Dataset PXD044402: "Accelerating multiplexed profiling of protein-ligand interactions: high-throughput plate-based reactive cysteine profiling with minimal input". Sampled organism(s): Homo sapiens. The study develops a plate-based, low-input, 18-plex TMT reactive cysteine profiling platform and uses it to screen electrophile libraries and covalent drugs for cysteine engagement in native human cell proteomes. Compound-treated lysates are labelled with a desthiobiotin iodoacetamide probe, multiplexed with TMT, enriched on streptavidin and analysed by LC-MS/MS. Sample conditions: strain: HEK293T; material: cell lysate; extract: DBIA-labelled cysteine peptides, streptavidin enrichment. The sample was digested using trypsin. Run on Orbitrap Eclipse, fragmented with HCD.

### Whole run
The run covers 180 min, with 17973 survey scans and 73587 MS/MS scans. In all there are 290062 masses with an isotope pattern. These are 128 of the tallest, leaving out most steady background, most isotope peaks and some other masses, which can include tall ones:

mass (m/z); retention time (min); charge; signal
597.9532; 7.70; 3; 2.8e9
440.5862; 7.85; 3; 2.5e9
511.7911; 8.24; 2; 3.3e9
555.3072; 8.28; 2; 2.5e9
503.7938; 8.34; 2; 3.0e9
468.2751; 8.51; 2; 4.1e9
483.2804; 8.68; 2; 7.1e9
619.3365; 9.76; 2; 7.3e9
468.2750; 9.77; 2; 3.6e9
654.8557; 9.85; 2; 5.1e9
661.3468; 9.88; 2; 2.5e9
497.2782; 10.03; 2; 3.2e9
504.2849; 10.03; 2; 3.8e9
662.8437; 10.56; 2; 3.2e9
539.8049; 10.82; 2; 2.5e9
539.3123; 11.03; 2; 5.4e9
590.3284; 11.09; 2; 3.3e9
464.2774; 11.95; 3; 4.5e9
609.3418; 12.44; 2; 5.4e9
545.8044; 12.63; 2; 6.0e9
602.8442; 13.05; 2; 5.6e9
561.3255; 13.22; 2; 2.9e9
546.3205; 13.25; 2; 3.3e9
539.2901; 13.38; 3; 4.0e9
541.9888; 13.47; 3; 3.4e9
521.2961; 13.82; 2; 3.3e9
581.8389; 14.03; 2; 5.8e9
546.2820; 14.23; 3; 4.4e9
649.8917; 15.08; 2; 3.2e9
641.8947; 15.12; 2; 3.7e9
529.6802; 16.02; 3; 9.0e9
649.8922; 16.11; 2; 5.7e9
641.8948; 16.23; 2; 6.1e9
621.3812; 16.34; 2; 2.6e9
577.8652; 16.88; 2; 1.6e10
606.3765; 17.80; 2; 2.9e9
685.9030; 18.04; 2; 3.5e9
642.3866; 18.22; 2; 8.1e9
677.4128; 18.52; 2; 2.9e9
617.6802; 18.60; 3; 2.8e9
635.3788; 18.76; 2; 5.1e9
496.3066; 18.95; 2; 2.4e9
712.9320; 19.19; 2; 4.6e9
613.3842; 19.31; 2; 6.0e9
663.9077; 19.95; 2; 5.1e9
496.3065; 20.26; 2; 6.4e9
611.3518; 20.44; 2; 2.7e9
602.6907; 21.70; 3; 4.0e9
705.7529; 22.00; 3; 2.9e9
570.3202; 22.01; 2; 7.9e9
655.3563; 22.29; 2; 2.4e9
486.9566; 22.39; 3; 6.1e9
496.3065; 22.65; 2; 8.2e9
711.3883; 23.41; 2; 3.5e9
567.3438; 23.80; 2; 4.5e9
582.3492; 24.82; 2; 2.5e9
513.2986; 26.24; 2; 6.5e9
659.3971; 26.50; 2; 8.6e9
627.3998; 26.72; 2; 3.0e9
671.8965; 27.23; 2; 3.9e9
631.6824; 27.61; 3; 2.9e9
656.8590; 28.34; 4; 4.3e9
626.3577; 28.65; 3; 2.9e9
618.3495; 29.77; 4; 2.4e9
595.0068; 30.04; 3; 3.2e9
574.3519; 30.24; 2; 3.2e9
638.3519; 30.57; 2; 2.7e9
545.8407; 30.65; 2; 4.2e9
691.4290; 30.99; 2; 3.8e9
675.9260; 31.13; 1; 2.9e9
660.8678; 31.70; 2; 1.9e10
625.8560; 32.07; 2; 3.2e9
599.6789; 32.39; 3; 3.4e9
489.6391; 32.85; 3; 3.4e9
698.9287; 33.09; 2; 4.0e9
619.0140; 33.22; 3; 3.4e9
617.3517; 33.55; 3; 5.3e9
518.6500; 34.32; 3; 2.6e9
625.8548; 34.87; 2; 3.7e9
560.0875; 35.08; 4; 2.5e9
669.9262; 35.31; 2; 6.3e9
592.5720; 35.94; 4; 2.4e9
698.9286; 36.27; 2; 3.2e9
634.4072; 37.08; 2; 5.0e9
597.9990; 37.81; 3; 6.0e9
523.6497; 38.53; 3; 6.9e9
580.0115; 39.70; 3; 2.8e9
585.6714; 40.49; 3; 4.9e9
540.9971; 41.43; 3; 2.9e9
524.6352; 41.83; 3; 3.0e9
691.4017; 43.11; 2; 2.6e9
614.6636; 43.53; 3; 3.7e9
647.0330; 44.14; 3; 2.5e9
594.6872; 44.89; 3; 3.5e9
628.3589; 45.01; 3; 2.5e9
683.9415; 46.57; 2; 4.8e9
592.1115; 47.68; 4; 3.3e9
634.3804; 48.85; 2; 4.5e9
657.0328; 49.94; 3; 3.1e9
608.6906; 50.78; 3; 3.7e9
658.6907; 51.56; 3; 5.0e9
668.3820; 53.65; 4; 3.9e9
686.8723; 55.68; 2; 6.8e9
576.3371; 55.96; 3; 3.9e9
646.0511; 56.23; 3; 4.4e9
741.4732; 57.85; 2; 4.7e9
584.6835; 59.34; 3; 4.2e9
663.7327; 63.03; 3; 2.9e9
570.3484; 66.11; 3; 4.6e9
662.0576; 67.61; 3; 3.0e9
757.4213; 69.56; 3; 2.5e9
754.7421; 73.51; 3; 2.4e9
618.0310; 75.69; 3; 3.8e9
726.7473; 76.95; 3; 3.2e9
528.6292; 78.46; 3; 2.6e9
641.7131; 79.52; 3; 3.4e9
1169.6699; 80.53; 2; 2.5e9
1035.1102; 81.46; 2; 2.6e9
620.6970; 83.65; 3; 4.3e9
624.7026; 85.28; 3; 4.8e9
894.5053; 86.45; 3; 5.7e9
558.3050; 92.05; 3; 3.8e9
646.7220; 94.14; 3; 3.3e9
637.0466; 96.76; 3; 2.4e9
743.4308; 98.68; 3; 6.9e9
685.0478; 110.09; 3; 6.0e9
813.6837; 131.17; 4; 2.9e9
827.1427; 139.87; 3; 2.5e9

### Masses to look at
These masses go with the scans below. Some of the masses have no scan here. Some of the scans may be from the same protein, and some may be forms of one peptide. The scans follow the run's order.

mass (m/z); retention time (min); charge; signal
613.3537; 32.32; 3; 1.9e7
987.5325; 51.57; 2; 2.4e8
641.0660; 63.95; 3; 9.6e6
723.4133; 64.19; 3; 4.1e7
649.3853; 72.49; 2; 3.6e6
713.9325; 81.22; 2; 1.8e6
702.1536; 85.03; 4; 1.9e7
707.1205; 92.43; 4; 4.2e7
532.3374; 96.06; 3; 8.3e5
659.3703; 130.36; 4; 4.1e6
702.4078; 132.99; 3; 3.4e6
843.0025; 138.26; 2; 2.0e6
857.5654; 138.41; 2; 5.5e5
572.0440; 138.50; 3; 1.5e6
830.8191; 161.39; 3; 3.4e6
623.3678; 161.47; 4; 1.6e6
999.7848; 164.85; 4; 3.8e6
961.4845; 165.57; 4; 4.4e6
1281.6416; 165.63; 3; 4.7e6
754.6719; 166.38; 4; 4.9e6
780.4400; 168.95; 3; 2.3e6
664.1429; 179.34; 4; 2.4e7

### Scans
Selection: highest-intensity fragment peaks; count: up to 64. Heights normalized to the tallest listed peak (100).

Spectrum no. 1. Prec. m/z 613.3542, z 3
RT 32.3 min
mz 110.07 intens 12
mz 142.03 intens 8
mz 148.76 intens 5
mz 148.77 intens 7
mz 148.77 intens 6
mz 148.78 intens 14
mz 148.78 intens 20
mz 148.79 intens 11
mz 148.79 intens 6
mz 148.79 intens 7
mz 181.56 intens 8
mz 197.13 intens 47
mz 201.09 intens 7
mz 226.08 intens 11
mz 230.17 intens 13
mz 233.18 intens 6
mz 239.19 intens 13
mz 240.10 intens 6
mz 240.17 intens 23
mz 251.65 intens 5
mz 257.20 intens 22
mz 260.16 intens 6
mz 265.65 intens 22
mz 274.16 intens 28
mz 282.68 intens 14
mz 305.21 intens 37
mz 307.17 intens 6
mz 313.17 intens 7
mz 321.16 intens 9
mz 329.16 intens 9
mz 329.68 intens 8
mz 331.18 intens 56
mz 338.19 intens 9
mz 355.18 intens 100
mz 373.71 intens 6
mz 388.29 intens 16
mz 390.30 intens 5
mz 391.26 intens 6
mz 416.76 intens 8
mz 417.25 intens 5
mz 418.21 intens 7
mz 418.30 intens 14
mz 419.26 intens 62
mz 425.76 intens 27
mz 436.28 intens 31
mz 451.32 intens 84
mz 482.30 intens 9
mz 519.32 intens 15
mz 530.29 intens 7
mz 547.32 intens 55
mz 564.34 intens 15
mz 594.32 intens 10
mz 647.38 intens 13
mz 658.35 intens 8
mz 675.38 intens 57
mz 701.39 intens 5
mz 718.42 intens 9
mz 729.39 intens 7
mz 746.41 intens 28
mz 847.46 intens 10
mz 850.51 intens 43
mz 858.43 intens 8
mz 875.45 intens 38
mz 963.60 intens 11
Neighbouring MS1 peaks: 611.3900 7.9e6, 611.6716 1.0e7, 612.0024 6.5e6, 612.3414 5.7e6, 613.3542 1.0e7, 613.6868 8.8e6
Matched peaks: 451.32 y1 +K(+304.21), 419.26 b1 +(+304.21)-N, 547.32 b2 +Q, 746.41 b5 +AAG, 875.45 b6 +E, 530.29 b2-NH3, 729.39 b5-NH3, 858.43 b6-NH3, 391.26 a1, 519.32 a2, 718.42 a5, 847.46 a6, 305.21 intact tag
Sequences that fit: {"(+304.21)-NQAAGEASAVLAK(+304.21)": "30%", "(+304.21)-NQAGAEASAVLAK(+304.21)": "20%", "something else": "50%"}
The peaks leave doubt about the order of one residue pair.

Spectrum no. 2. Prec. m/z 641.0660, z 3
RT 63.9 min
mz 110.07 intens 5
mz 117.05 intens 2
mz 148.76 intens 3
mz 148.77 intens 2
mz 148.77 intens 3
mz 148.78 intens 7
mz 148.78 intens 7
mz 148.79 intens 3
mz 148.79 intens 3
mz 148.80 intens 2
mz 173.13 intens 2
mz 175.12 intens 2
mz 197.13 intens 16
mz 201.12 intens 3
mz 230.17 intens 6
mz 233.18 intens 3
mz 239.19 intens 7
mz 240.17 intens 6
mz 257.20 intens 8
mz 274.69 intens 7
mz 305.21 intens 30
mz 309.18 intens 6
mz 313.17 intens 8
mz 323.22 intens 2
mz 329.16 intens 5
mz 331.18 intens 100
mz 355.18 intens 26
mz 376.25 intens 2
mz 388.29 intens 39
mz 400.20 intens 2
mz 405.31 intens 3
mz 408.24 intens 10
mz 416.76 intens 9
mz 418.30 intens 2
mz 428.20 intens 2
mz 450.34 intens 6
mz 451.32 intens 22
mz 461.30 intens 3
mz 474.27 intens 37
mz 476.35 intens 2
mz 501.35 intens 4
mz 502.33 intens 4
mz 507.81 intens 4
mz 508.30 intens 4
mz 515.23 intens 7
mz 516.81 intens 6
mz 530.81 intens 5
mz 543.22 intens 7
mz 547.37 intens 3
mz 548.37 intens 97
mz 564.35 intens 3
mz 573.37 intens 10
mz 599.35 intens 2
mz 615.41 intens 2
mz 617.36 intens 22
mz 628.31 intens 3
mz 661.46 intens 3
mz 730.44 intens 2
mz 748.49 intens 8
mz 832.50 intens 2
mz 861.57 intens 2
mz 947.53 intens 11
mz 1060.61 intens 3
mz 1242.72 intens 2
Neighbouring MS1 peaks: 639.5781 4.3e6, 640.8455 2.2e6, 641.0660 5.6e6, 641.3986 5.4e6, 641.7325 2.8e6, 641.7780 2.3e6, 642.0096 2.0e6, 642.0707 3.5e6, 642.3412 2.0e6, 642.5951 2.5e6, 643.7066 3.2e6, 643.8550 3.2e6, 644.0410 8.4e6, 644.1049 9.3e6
Matched peaks: 451.32 y1 +K(+304.21), 548.37 y2 +P, 274.69 y2^2+, 748.49 y4 +VT, 861.57 y5 +I, 947.53 b9, 474.27 b9^2+, 1060.61 b10 +I, 530.81 b10^2+, 408.24 b8-H2O^2+, 110.07 imm(H), 305.21 intact tag
Sequences that fit: {"ALLVGEHLNIIVTPK(+304.21)": "45%", "something else": "55%"}

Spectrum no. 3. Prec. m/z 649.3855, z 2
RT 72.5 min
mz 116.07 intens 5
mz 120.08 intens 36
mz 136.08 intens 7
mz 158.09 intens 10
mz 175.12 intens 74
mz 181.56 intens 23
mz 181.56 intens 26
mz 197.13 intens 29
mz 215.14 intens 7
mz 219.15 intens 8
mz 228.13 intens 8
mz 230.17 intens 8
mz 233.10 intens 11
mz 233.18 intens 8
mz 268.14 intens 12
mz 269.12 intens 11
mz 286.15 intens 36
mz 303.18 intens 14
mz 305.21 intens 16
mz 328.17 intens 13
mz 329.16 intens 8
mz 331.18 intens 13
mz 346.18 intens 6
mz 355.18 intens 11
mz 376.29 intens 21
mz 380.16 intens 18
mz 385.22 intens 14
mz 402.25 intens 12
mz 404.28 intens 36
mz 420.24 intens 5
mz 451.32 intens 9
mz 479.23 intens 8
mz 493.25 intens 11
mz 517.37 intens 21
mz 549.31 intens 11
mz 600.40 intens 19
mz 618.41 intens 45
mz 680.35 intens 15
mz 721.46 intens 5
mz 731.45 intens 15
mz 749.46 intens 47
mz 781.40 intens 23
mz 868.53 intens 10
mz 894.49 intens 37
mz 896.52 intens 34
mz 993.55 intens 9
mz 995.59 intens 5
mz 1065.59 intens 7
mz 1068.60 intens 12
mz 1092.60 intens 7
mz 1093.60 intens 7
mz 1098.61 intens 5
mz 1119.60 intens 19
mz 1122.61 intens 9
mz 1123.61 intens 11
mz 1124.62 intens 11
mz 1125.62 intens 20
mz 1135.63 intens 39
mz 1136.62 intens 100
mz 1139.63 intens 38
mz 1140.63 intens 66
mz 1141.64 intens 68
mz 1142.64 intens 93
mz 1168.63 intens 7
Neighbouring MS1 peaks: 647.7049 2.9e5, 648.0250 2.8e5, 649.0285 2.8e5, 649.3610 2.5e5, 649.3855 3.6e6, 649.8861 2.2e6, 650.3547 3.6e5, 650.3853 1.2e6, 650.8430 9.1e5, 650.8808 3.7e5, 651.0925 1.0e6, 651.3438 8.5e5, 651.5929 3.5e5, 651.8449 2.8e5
Matched peaks: 175.12 y1 +R, 303.18 y2 +Q, 402.25 y3 +V, 549.31 y4 +F, 680.35 y5 +M, 781.40 y6 +T, 894.49 y7 +I, 404.28 b1 +(+304.21)-V, 517.37 b2 +I, 618.41 b3 +T, 749.46 b4 +M, 896.52 b5 +F, 995.59 b6 +V, 158.09 y1-NH3, 286.15 y2-NH3, 385.22 y3-NH3, 600.40 b3-H2O, 731.45 b4-H2O, 376.29 a1, 721.46 a4, 868.53 a5, 328.17 int. ITM-H2O, 346.18 int. ITM, 380.16 int. TMF, 479.23 int. TMFV, 493.25 int. ITMF, 120.08 imm(F), 305.21 intact tag
Sequences that fit: {"(+304.21)-VITMFVQR": "99%"}

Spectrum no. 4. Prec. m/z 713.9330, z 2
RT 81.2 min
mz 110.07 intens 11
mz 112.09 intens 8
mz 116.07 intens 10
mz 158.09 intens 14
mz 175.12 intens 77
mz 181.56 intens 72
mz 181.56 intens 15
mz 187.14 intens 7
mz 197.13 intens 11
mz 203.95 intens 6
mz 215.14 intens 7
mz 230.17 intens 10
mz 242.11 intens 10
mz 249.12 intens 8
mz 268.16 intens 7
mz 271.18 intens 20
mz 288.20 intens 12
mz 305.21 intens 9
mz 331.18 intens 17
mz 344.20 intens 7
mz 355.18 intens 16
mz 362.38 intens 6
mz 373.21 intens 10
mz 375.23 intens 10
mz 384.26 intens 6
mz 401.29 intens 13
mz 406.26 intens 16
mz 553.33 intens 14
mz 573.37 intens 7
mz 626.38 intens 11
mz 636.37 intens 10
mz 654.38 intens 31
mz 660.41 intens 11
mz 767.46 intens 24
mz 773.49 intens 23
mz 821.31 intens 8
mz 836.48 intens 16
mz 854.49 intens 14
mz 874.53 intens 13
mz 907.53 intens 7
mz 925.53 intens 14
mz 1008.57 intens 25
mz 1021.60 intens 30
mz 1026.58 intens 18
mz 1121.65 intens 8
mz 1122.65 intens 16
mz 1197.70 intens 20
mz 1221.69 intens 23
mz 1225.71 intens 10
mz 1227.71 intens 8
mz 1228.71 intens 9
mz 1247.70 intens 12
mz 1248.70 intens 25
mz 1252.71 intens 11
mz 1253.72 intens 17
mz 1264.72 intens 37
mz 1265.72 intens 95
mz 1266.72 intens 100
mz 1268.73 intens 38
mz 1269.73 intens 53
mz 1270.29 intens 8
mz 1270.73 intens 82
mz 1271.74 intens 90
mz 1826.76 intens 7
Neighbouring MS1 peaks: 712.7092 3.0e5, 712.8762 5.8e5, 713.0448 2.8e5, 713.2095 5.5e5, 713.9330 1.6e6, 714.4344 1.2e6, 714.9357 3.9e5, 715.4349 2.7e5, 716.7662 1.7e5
Matched peaks: 175.12 y1 +R, 288.20 y2 +L, 401.29 y3 +L, 573.37 y5 +AT, 660.41 y6 +S, 773.49 y7 +L, 874.53 y8 +T, 1021.60 y9 +F, 406.26 b1 +(+304.21)-T, 553.33 b2 +F, 654.38 b3 +T, 767.46 b4 +L, 854.49 b5 +S, 925.53 b6 +A, 1026.58 b7 +T, 158.09 y1-NH3, 271.18 y2-NH3, 384.26 y3-NH3, 636.37 b3-H2O, 836.48 b5-H2O, 907.53 b6-H2O, 1008.57 b7-H2O, 1121.65 b8-H2O, 626.38 a3, 373.21 int. TLSA, 112.09 imm(R-NH3), 305.21 intact tag
Sequences that fit: {"(+304.21)-TFTLSATLLR": "99%"}

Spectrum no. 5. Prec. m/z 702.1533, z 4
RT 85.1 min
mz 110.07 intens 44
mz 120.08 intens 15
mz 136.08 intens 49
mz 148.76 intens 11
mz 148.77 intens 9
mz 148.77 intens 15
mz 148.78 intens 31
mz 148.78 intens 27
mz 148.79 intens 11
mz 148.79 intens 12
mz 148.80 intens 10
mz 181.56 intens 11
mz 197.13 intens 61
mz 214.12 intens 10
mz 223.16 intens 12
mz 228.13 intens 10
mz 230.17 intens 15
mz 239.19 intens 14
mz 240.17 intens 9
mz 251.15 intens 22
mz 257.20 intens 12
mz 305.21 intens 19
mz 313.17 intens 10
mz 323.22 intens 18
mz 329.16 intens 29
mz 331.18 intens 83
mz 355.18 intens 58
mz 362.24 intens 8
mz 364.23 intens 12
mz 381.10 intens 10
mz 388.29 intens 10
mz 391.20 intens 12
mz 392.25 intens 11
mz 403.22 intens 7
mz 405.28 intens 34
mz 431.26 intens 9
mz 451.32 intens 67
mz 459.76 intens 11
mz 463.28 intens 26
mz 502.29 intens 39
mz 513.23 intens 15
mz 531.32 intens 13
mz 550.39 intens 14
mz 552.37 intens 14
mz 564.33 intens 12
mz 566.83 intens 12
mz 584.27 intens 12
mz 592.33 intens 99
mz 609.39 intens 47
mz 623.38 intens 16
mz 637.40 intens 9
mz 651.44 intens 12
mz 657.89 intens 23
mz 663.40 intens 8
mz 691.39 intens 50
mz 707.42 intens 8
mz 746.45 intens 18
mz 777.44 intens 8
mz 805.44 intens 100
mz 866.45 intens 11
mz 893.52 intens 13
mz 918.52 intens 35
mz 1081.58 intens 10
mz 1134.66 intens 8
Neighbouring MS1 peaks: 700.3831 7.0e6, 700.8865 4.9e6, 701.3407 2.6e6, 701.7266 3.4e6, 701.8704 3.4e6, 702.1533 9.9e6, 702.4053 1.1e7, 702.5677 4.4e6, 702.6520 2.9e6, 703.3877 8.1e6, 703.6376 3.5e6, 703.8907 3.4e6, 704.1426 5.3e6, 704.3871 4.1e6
Matched peaks: 451.32 y1 +K(+304.21), 552.37 y2 +T, 609.39 y3 +G, 746.45 y4 +H, 893.52 y5 +F, 1134.66 y7 +LQ, 392.25 b1 +(+304.21)-S, 463.28 b2 +A, 592.33 b3 +E, 691.39 b4 +V, 805.44 b5 +N, 918.52 b6 +L, 1081.58 b7 +Y, 564.33 a3, 663.40 a4, 777.44 a5, 214.12 int. VN, 223.16 int. IH-CO, 228.13 int. NL, 251.15 int. IH, 364.23 int. IHL, 391.20 int. NLY, 110.07 imm(H), 120.08 imm(F), 136.08 imm(Y), 305.21 intact tag
Sequences that fit: {"(+304.21)-SAEVNLYVQIHLLQFHGTK(+304.21)": "99%"}

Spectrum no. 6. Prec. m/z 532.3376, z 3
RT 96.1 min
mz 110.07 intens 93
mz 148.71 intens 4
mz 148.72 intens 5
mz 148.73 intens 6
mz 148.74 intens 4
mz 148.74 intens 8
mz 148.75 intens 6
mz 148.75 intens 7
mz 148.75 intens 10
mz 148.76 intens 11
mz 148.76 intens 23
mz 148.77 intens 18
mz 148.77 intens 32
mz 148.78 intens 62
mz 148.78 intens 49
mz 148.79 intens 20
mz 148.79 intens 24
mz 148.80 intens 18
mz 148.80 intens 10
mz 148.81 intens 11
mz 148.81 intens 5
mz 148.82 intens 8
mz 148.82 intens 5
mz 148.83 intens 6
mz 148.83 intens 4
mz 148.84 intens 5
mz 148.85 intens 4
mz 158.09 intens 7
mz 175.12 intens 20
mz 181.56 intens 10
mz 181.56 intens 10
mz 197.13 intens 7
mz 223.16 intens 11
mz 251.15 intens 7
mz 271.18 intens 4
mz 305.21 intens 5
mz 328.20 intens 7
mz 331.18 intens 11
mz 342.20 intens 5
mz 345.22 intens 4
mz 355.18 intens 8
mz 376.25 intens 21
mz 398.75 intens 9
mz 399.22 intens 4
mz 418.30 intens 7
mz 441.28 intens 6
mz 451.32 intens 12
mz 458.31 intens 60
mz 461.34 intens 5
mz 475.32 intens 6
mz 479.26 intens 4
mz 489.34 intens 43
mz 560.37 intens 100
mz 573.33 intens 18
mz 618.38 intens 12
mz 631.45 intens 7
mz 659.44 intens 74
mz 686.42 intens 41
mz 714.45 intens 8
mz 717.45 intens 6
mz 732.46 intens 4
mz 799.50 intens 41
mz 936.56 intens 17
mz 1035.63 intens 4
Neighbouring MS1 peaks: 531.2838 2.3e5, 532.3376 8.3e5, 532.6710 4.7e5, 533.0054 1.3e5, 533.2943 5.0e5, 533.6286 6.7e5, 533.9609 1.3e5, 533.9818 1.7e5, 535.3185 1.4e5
Matched peaks: 175.12 y1 +R, 345.22 y3 +GL, 458.31 y4 +L, 573.33 y5 +D, 686.42 y6 +L, 799.50 y7 +L, 936.56 y8 +H, 1035.63 y9 +V, 376.25 b1 +(+304.21)-A, 489.34 b2 +L, 560.37 b3 +A, 659.44 b4 +V, 398.75 b5^2+ +H, 158.09 y1-NH3, 271.18 y2-NH3, 328.20 y3-NH3, 441.28 y4-NH3, 461.34 a2, 631.45 a4, 223.16 int. HL-CO, 251.15 int. HL, 342.20 int. LLD, 399.22 int. LDLG, 479.26 int. HLLD, 110.07 imm(H), 305.21 intact tag
Sequences that fit: {"(+304.21)-ALAVHLLDLGLR": "99%"}

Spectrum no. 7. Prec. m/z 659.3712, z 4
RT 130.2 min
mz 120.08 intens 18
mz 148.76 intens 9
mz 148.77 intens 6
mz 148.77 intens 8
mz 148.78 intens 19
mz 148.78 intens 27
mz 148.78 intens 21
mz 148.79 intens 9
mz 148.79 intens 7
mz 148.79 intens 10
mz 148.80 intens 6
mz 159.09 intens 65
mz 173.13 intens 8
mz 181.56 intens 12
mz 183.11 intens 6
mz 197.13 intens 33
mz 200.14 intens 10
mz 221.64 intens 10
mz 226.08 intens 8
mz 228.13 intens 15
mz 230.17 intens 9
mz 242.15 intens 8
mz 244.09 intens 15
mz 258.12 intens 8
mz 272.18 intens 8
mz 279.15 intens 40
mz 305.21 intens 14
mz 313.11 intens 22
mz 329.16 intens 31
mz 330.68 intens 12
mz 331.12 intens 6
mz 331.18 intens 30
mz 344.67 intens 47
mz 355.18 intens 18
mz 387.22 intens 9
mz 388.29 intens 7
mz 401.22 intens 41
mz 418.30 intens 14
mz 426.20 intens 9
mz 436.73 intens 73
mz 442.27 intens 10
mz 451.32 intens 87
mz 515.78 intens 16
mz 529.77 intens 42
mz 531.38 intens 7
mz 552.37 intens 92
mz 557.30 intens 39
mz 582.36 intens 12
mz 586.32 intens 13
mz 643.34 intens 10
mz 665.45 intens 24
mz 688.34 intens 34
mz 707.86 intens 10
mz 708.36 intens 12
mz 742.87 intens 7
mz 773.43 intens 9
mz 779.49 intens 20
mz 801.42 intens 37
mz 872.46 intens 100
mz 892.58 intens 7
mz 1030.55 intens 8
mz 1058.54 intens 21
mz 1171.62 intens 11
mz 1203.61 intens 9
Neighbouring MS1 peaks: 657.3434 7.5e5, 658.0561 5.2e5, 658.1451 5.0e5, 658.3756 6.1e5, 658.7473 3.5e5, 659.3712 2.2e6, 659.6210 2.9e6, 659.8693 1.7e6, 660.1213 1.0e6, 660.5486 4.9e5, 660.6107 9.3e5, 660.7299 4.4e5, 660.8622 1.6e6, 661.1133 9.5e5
Matched peaks: 451.32 y1 +K(+304.21), 552.37 y2 +T, 665.45 y3 +L, 779.49 y4 +N, 892.58 y5 +L, 442.27 b1 +(+304.21)-H, 221.64 b1^2+, 557.30 b2 +D, 279.15 b2^2+, 688.34 b3 +M, 344.67 b3^2+, 801.42 b4 +L, 401.22 b4^2+, 872.46 b5 +A, 436.73 b5^2+, 1058.54 b6 +W, 529.77 b6^2+, 1171.62 b7 +I, 586.32 b7^2+, 643.34 b8^2+ +N, 707.86 b9^2+ +E, 742.87 b10-NH3^2+, 773.43 a4, 1030.55 a6, 200.14 int. IN-CO, 226.08 int. NE-H2O, 228.13 int. IN, 242.15 int. LQ, 244.09 int. NE, 258.12 int. AW, 313.11 int. NES-H2O, 331.12 int. NES, 159.09 imm(W), 305.21 intact tag, 708.36 b9^2+ M+1
Sequences that fit: {"(+304.21)-HDMLAWINESLQLNLTK(+304.21)": "99%"}

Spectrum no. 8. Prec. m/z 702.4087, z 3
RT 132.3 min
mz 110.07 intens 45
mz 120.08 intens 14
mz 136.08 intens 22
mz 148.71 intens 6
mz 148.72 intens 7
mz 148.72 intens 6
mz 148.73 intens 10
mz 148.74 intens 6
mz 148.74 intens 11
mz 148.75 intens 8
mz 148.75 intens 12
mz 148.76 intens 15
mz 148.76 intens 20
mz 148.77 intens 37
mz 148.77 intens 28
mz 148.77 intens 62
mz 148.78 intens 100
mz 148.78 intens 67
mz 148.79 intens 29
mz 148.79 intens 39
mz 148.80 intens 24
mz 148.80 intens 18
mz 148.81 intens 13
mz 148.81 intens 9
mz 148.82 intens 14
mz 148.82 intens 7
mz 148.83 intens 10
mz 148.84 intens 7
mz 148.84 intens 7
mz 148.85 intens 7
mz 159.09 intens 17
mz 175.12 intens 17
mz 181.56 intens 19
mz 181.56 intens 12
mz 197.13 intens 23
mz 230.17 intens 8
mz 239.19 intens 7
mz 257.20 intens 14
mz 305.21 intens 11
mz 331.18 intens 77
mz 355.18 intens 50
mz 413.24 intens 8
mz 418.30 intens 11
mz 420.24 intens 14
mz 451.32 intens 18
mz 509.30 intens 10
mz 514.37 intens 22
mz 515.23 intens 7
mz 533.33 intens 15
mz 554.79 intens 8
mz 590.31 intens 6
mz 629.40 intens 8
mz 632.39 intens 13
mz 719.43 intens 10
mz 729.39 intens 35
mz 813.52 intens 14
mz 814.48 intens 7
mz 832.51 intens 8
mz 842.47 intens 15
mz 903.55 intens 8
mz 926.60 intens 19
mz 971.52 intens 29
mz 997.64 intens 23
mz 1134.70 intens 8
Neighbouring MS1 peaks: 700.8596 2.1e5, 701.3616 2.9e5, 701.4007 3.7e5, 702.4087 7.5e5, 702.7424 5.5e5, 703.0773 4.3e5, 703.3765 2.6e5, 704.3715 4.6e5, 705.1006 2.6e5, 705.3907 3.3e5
Matched peaks: 175.12 y1 +R, 514.37 y4 +ILI, 629.40 y5 +D, 813.52 y7 +AL, 926.60 y8 +L, 997.64 y9 +A, 1134.70 y10 +H, 509.30 b2 +(+304.21)-GF, 729.39 b4 +YG, 842.47 b5 +I, 971.52 b6 +E, 554.79 b7^2+ +H, 590.31 b8^2+ +A, 814.48 a5, 413.24 int. LALD, 110.07 imm(H), 120.08 imm(F), 136.08 imm(Y), 305.21 intact tag
Sequences that fit: {"(+304.21)-GFYGIEHALALDILIR": "99%"}

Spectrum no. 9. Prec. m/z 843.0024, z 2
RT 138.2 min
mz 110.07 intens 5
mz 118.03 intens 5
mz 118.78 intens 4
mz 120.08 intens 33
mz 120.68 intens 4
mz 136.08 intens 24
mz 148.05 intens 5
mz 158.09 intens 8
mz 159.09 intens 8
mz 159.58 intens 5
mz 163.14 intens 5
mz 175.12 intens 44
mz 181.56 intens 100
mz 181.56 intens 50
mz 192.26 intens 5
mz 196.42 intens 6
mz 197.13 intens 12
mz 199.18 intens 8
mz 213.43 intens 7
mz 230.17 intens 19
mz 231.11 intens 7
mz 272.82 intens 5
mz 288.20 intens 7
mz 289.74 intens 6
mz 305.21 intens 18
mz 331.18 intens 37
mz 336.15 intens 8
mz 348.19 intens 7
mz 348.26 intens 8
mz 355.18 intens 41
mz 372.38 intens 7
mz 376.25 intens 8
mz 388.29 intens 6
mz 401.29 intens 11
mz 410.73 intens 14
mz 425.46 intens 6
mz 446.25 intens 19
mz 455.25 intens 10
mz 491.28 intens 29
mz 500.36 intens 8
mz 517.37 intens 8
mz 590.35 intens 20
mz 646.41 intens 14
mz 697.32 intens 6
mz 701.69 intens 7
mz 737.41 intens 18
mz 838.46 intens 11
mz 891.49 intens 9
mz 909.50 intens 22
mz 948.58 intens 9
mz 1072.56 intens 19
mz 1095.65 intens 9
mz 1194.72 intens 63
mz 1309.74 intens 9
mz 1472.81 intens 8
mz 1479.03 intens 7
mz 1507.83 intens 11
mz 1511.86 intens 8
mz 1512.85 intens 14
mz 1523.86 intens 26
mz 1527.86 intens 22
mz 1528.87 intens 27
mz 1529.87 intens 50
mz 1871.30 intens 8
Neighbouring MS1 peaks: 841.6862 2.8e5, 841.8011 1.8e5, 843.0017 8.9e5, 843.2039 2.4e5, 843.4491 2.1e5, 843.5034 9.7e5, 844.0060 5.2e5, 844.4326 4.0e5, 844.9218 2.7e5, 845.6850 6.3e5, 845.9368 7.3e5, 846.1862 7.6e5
Matched peaks: 175.12 y1 +R, 288.20 y2 +L, 401.29 y3 +L, 500.36 y4 +V, 948.58 y8, 1095.65 y9 +F, 1194.72 y10 +V, 1309.74 y11 +D, 376.25 b1 +(+304.21)-A, 491.28 b2 +D, 590.35 b3 +V, 737.41 b4 +F, 838.46 b5 +T, 909.50 b6 +A, 1072.56 b7 +Y, 158.09 y1-NH3, 891.49 b6-H2O, 348.26 a1, 336.15 int. TAY, 348.19 int. VFT, 120.08 imm(F), 136.08 imm(Y), 305.21 intact tag
Sequences that fit: {"(+304.21)-ADVFTAYIVLLR": "99%"}

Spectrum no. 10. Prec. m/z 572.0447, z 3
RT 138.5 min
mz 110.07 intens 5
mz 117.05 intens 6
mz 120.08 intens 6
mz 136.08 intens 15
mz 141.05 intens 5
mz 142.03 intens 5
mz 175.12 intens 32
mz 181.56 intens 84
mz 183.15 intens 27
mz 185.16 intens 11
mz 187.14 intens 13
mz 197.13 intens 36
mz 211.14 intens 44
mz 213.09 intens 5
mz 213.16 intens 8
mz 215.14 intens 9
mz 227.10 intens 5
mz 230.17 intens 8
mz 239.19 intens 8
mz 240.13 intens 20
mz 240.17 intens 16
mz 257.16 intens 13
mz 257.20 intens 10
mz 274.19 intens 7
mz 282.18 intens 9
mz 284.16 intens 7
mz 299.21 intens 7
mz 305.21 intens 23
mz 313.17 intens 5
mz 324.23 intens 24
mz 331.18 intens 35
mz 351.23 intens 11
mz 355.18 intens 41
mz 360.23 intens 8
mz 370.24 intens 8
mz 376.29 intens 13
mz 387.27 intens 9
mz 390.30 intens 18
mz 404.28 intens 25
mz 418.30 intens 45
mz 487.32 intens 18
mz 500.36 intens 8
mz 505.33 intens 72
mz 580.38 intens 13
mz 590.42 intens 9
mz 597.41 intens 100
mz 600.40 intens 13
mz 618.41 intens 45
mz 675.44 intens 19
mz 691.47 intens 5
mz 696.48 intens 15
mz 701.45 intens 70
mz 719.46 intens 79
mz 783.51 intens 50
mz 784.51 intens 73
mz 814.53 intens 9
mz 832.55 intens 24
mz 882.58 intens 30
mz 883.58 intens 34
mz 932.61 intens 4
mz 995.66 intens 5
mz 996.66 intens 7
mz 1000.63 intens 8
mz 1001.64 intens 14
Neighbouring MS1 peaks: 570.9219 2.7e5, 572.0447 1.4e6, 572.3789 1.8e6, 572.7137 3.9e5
Matched peaks: 175.12 y1 +R, 274.19 y2 +V, 387.27 y3 +I, 500.36 y4 +L, 597.41 y5 +P, 299.21 y5^2+, 696.48 y6 +V, 783.51 y7 +S, 882.58 y8 +V, 995.66 y9 +L, 418.30 b1 +(+304.21)-I, 505.33 b2 +S, 618.41 b3 +I, 719.46 b4 +T, 832.55 b5 +L, 257.16 y2-NH3, 370.24 y3-NH3, 580.38 y5-NH3, 487.32 b2-H2O, 600.40 b3-H2O, 701.45 b4-H2O, 814.53 b5-H2O, 1000.63 b7-H2O, 390.30 a1, 590.42 a3, 691.47 a4, 183.15 int. PL-CO, 185.16 int. LV-CO, 187.14 int. IT-CO, 197.13 int. VP, 211.14 int. PL, 213.16 int. LV, 215.14 int. IT, 284.16 int. SVP, 324.23 int. PLI, 305.21 intact tag, 996.66 y9 M+1
Sequences that fit: {"(+304.21)-ISITLVSVPLIVR": "99%"}

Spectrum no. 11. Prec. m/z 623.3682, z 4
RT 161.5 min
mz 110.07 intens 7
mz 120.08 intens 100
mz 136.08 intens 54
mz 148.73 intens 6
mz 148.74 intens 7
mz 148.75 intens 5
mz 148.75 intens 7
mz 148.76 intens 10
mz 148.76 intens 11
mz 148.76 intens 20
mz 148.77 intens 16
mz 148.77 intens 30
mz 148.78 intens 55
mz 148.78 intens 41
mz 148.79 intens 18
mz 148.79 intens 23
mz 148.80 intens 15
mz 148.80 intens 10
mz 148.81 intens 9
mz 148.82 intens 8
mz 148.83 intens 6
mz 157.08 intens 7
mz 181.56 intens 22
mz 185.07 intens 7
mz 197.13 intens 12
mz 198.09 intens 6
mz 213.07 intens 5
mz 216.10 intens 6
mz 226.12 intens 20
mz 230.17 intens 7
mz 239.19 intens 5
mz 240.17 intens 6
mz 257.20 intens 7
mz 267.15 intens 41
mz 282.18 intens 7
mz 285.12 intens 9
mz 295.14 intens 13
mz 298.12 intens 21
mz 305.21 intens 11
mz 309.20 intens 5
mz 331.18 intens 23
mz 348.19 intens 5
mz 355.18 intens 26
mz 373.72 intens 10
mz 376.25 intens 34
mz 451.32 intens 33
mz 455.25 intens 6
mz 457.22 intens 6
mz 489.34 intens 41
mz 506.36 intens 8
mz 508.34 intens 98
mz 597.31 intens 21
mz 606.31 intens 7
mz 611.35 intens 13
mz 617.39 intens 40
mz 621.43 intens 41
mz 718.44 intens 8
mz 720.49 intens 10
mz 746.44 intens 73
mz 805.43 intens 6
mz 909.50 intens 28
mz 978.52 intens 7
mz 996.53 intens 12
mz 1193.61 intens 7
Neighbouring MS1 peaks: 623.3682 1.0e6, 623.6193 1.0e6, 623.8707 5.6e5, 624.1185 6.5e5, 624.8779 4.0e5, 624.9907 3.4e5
Matched peaks: 451.32 y1 +K(+304.21), 508.34 y2 +G, 621.43 y3 +L, 720.49 y4 +V, 376.25 b1 +(+304.21)-A, 489.34 b2 +L, 617.39 b3 +Q, 746.44 b4 +E, 909.50 b5 +Y, 996.53 b6 +S, 978.52 b6-H2O, 1193.61 b8-H2O, 718.44 a4, 198.09 int. SQ-H2O, 216.10 int. SQ, 348.19 int. SFI, 120.08 imm(F), 136.08 imm(Y), 305.21 intact tag
Sequences that fit: {"(+304.21)-ALQEYSQSFIVSLVLGK(+304.21)": "99%"}

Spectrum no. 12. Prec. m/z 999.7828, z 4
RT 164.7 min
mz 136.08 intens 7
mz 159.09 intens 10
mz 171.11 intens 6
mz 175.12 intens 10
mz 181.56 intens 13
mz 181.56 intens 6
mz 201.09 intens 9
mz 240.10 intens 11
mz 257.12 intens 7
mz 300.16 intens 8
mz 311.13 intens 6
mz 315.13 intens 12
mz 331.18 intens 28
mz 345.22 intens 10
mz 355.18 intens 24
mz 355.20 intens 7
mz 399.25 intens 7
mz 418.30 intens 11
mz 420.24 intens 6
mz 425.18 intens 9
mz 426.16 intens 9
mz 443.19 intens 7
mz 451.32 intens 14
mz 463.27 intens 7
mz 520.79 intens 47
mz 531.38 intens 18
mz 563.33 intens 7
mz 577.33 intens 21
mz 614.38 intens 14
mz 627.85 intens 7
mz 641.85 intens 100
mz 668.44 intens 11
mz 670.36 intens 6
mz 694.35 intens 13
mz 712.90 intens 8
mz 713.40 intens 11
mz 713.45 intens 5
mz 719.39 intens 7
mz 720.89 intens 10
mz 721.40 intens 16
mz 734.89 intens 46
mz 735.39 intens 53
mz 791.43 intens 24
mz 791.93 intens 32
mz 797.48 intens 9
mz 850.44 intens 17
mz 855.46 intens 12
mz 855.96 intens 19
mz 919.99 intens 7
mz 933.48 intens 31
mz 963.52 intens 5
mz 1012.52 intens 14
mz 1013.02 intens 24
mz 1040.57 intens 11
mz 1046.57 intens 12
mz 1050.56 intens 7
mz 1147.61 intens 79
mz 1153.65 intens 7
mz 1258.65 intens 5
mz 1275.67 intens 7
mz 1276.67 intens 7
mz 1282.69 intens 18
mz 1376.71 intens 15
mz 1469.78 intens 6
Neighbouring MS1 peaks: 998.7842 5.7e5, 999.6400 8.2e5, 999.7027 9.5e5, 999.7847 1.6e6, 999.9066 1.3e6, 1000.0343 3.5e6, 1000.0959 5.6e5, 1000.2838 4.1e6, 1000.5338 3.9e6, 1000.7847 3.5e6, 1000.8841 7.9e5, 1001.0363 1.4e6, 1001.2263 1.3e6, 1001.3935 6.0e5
Matched peaks: 175.12 y1 +R, 345.22 y3 +LG, 694.35 y6 +GYE, 850.44 y8 +GV, 963.52 y9 +L, 1050.56 y10 +S, 1147.61 y11 +P, 1275.67 y12 +Q, 1376.71 y13 +T, 418.30 b1 +(+304.21)-L, 531.38 b2 +I, 668.44 b3 +H, 797.48 b4 +E, 399.25 b4^2+, 463.27 b5^2+ +Q, 1040.57 b6 +D, 520.79 b6^2+, 1153.65 b7 +L, 577.33 b7^2+, 1282.69 b8 +E, 641.85 b8^2+, 734.89 b9^2+ +W, 791.43 b10^2+ +L, 855.46 b11^2+ +Q, 1012.52 b14^2+ +QAD, 1258.65 y12-NH3, 1469.78 y27-H2O^2+, 171.11 int. VA, 201.09 int. AE, 257.12 int. QQ, 300.16 int. VAE, 315.13 int. QAD, 355.20 int. PSLG, 443.19 int. QQAD, 136.08 imm(Y), 159.09 imm(W), 735.39 b9^2+ M+1, 791.93 b10^2+ M+1, 855.96 b11^2+ M+1, 1013.02 b14^2+ M+1, 1276.67 y12 M+1
Sequences that fit: {"(+304.21)-LIHEQDLEWLQQADVVVAEVTQPSLGVGYELGR": "99%"}

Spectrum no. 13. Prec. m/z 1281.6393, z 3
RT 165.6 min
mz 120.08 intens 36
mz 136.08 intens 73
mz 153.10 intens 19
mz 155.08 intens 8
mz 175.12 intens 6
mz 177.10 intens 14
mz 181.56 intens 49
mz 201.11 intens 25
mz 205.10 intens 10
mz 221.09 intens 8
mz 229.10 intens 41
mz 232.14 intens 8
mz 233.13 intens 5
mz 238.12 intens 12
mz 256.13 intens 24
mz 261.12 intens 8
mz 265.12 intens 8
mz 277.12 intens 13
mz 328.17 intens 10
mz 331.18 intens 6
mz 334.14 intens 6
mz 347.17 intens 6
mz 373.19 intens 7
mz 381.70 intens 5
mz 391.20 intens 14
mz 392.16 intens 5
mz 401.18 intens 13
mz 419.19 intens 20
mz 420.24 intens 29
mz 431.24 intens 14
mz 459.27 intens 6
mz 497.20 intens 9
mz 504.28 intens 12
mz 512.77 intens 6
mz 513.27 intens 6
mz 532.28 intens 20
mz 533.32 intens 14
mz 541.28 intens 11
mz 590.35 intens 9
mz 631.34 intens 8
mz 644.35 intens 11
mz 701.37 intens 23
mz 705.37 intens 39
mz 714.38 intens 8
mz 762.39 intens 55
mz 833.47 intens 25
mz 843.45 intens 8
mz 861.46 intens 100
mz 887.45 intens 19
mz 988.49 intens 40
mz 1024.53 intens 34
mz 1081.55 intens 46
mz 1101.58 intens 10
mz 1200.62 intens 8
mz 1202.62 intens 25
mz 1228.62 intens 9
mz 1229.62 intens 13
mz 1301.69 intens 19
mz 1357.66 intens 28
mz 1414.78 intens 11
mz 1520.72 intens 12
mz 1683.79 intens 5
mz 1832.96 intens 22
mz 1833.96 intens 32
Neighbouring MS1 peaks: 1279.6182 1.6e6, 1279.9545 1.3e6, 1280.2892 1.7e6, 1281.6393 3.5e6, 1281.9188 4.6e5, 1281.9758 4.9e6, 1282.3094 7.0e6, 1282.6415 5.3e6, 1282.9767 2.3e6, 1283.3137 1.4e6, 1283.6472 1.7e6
Matched peaks: 175.12 y1 +R, 232.14 y2 +G, 459.27 y4 +NI, 644.35 y6 +GQ, 701.37 y7 +G, 887.45 y8 +W, 988.49 y9 +T, 1101.58 y10 +I, 1202.62 y11 +T, 1301.69 y12 +V, 1414.78 y13 +I, 1832.96 y17, 420.24 b1 +(+304.21)-D, 533.32 b2 +L, 590.35 b3 +G, 705.37 b4 +D, 762.39 b5 +G, 861.46 b6 +V, 1024.53 b7 +Y, 1081.55 b8 +G, 1228.62 b9 +F, 1357.66 b10 +E, 1520.72 b11 +Y, 1683.79 b12 +Y, 843.45 b6-H2O, 833.47 a6, 1200.62 a9, 155.08 int. PG, 177.10 int. GF-CO, 201.11 int. PM-CO, 205.10 int. GF, 221.09 int. YG, 229.10 int. PM, 233.13 int. YP-CO, 238.12 int. PGT-H2O, 256.13 int. PGT, 261.12 int. YP, 265.12 int. TY, 277.12 int. FE, 328.17 int. PMV, 334.14 int. GFE, 392.16 int. YPM, 419.19 int. PGTY, 497.20 int. YGFE, 532.28 int. PGTYI, 631.34 int. PGTYIV, 120.08 imm(F), 136.08 imm(Y), 1229.62 b9 M+1, 1833.96 y17 M+1
Sequences that fit: {"(+304.21)-DLGDGVYGFEYYPMVPGTYIVTITWGGQNIGR": "99%"}

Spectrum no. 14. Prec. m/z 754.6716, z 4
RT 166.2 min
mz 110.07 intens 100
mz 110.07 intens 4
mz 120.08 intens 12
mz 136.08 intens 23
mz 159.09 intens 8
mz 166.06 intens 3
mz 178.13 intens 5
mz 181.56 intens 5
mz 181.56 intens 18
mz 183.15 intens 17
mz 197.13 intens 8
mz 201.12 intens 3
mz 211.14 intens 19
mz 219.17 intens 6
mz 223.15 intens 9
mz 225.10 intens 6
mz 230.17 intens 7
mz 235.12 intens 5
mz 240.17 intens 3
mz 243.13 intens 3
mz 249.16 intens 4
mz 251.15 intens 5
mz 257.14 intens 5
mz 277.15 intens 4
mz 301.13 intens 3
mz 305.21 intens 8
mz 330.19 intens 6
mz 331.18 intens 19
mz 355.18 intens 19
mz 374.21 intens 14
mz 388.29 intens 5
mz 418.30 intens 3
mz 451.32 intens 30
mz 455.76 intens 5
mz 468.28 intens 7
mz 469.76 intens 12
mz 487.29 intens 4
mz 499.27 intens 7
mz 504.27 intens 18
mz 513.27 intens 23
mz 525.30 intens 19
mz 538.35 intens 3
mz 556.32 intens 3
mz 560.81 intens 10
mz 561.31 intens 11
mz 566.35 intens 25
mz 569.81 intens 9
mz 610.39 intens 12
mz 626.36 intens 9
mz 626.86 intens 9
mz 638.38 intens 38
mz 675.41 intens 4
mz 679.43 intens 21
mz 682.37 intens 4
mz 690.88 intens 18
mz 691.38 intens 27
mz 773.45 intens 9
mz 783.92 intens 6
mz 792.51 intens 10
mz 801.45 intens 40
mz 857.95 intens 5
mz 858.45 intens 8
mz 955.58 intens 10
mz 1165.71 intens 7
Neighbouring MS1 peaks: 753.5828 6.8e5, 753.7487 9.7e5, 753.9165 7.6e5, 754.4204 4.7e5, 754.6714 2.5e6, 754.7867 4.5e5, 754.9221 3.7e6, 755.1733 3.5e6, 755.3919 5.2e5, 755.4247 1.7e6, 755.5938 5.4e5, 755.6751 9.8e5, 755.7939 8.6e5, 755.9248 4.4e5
Matched peaks: 451.32 y1 +K(+304.21), 566.35 y2 +D, 679.43 y3 +L, 792.51 y4 +L, 955.58 y5 +Y, 1165.71 y7 +PL, 468.28 b1 +(+304.21)-Y, 525.30 b2 +G, 638.38 b3 +L, 801.45 b4 +Y, 469.76 b5^2+ +H, 513.27 b6^2+ +S, 569.81 b7^2+ +L, 626.36 b8^2+ +L, 690.88 b9^2+ +E, 783.92 b10^2+ +W, 504.27 b6-H2O^2+, 560.81 b7-H2O^2+, 610.39 a3, 773.45 a4, 183.15 int. PL-CO, 201.12 int. SL, 211.14 int. PL, 225.10 int. HS, 235.12 int. HP, 243.13 int. LE, 249.16 int. LY-CO, 277.15 int. LY, 301.13 int. YH, 374.21 int. PLY, 487.29 int. PLYL, 110.07 imm(H), 120.08 imm(F), 136.08 imm(Y), 159.09 imm(W), 305.21 intact tag, 561.31 b7-H2O^2+ M+1, 626.86 b8^2+ M+1, 691.38 b9^2+ M+1
Sequences that fit: {"(+304.21)-YGLYHSLLEWFHPLYLLDK(+304.21)": "99%"}

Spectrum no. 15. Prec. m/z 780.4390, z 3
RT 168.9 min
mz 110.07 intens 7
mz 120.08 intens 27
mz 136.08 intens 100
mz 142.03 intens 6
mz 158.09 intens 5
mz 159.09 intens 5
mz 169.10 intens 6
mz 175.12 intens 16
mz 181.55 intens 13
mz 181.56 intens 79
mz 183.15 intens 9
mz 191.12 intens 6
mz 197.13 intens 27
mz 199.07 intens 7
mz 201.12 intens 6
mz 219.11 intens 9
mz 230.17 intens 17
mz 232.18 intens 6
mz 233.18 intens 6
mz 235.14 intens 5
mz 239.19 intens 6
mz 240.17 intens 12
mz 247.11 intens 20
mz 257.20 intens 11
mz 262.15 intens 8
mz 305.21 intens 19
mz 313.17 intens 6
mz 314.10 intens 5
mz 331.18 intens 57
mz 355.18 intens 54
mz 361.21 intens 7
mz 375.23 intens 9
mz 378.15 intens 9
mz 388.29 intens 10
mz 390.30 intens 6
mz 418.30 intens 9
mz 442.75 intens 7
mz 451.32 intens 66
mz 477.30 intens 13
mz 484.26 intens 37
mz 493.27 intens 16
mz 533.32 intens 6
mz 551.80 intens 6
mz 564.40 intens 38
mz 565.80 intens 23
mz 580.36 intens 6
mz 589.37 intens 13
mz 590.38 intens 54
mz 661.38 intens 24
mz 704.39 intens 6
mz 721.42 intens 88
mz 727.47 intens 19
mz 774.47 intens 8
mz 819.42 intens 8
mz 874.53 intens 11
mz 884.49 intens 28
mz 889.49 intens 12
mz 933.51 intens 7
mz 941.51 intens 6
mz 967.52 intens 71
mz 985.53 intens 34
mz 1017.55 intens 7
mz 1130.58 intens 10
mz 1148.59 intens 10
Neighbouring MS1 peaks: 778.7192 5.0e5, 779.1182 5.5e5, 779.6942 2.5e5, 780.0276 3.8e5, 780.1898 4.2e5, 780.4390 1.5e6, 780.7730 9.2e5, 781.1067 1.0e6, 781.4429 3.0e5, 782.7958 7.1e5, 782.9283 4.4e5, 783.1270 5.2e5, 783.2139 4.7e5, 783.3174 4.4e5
Matched peaks: 451.32 y1 +K(+304.21), 564.40 y2 +L, 727.47 y3 +Y, 874.53 y4 +F, 477.30 b2 +(+304.21)-AT, 590.38 b3 +L, 721.42 b4 +M, 884.49 b5 +Y, 985.53 b6 +T, 1148.59 b7 +Y, 967.52 b6-H2O, 1130.58 b7-H2O, 191.12 int. FA-CO, 219.11 int. FA, 120.08 imm(F), 136.08 imm(Y), 305.21 intact tag
Sequences that fit: {"(+304.21)-ATLMYTYVFAFYLK(+304.21)": "99%"}

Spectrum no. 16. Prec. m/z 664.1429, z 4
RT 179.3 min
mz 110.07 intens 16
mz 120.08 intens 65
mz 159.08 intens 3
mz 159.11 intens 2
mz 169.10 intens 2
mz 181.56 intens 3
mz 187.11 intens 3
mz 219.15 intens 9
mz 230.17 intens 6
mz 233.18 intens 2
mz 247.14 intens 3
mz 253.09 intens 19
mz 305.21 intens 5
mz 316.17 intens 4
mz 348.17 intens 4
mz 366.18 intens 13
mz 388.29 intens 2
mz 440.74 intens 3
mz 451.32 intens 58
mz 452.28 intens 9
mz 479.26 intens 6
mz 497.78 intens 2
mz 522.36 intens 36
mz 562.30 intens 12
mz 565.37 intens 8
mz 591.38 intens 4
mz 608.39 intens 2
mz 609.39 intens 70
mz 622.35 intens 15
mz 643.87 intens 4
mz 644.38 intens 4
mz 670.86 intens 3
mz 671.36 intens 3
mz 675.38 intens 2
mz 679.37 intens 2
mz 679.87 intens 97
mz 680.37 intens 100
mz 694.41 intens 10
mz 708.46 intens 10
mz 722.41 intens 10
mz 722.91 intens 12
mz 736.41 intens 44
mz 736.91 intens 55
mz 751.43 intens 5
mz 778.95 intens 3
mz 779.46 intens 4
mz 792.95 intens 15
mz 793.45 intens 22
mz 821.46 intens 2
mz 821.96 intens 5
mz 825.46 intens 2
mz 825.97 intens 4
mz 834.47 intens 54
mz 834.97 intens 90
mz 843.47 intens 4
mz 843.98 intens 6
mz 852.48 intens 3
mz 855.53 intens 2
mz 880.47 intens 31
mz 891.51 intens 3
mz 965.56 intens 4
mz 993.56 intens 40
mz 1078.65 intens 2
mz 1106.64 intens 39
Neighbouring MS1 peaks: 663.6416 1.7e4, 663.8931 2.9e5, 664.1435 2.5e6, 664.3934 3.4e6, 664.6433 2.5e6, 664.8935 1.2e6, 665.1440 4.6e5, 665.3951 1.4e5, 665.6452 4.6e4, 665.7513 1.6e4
Matched peaks: 451.32 y1 +K(+304.21), 522.36 y2 +A, 609.39 y3 +S, 708.46 y4 +V, 855.53 y5 +F, 452.28 b1 +(+304.21)-F, 565.37 b2 +L, 694.41 b3 +E, 751.43 b4 +G, 880.47 b5 +E, 993.56 b6 +L, 1106.64 b7 +I, 622.35 b8^2+ +H, 679.87 b9^2+ +D, 736.41 b10^2+ +L, 792.95 b11^2+ +L, 843.47 b12^2+ +T, 591.38 y3-H2O, 670.86 b9-H2O^2+, 834.47 b12-H2O^2+, 852.48 a5, 965.56 a6, 1078.65 a7, 159.08 int. SA, 159.11 int. VS-CO, 169.10 int. VS-H2O, 187.11 int. VS, 219.15 int. FV-CO, 247.14 int. FV, 253.09 int. HD, 366.18 int. IHD, 479.26 int. LIHD, 110.07 imm(H), 120.08 imm(F), 305.21 intact tag, 671.36 b9-H2O^2+ M+1, 680.37 b9^2+ M+1, 736.91 b10^2+ M+1, 793.45 b11^2+ M+1, 834.97 b12-H2O^2+ M+1, 843.98 b12^2+ M+1
Sequences that fit: {"(+304.21)-FLEGELIHDLLTIFVSAK(+304.21)": "99%"}

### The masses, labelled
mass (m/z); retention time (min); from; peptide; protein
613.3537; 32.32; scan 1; (+304.21)-NQAAGEASAVLAK(+304.21) (only a guess); STOML2, if the peptide is right
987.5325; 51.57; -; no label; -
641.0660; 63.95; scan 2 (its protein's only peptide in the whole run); ALLVGEHLNIIVTPK(+304.21) (only a guess); C5, if the peptide is right (rests on one peptide)
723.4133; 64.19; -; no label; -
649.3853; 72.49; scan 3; (+304.21)-VITMFVQR; XRCC5
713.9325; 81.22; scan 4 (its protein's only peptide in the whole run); (+304.21)-TFTLSATLLR; ZNF629 (rests on one peptide)
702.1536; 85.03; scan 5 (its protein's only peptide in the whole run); (+304.21)-SAEVNLYVQIHLLQFHGTK(+304.21); SPG21 (rests on one peptide)
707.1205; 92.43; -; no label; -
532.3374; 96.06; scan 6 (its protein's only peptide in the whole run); (+304.21)-ALAVHLLDLGLR; DNAAF5 (rests on one peptide)
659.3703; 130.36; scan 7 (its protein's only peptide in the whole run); (+304.21)-HDMLAWINESLQLNLTK(+304.21); MAPRE1 (rests on one peptide)
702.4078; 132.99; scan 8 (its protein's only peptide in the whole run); (+304.21)-GFYGIEHALALDILIR; GTF2E1 (rests on one peptide)
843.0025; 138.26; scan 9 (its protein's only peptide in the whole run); (+304.21)-ADVFTAYIVLLR; CAND2 (rests on one peptide)
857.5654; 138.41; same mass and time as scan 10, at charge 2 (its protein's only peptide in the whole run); (+304.21)-ISITLVSVPLIVR; FAM210B (rests on one peptide)
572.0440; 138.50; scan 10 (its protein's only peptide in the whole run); (+304.21)-ISITLVSVPLIVR; FAM210B (rests on one peptide)
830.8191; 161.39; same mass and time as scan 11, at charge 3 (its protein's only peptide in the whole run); (+304.21)-ALQEYSQSFIVSLVLGK(+304.21); DAGLB (rests on one peptide)
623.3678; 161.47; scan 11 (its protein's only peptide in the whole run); (+304.21)-ALQEYSQSFIVSLVLGK(+304.21); DAGLB (rests on one peptide)
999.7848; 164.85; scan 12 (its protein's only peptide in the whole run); (+304.21)-LIHEQDLEWLQQADVVVAEVTQPSLGVGYELGR; DNPH1 (rests on one peptide)
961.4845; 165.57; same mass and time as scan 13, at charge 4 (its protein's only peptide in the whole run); (+304.21)-DLGDGVYGFEYYPMVPGTYIVTITWGGQNIGR; FLNA (rests on one peptide)
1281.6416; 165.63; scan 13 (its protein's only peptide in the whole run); (+304.21)-DLGDGVYGFEYYPMVPGTYIVTITWGGQNIGR; FLNA (rests on one peptide)
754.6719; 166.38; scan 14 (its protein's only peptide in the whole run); (+304.21)-YGLYHSLLEWFHPLYLLDK(+304.21); FUCA1 (rests on one peptide)
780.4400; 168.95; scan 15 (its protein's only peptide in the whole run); (+304.21)-ATLMYTYVFAFYLK(+304.21); ARIH1 (rests on one peptide)
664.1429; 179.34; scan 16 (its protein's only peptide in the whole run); (+304.21)-FLEGELIHDLLTIFVSAK(+304.21); EIF3M (rests on one peptide)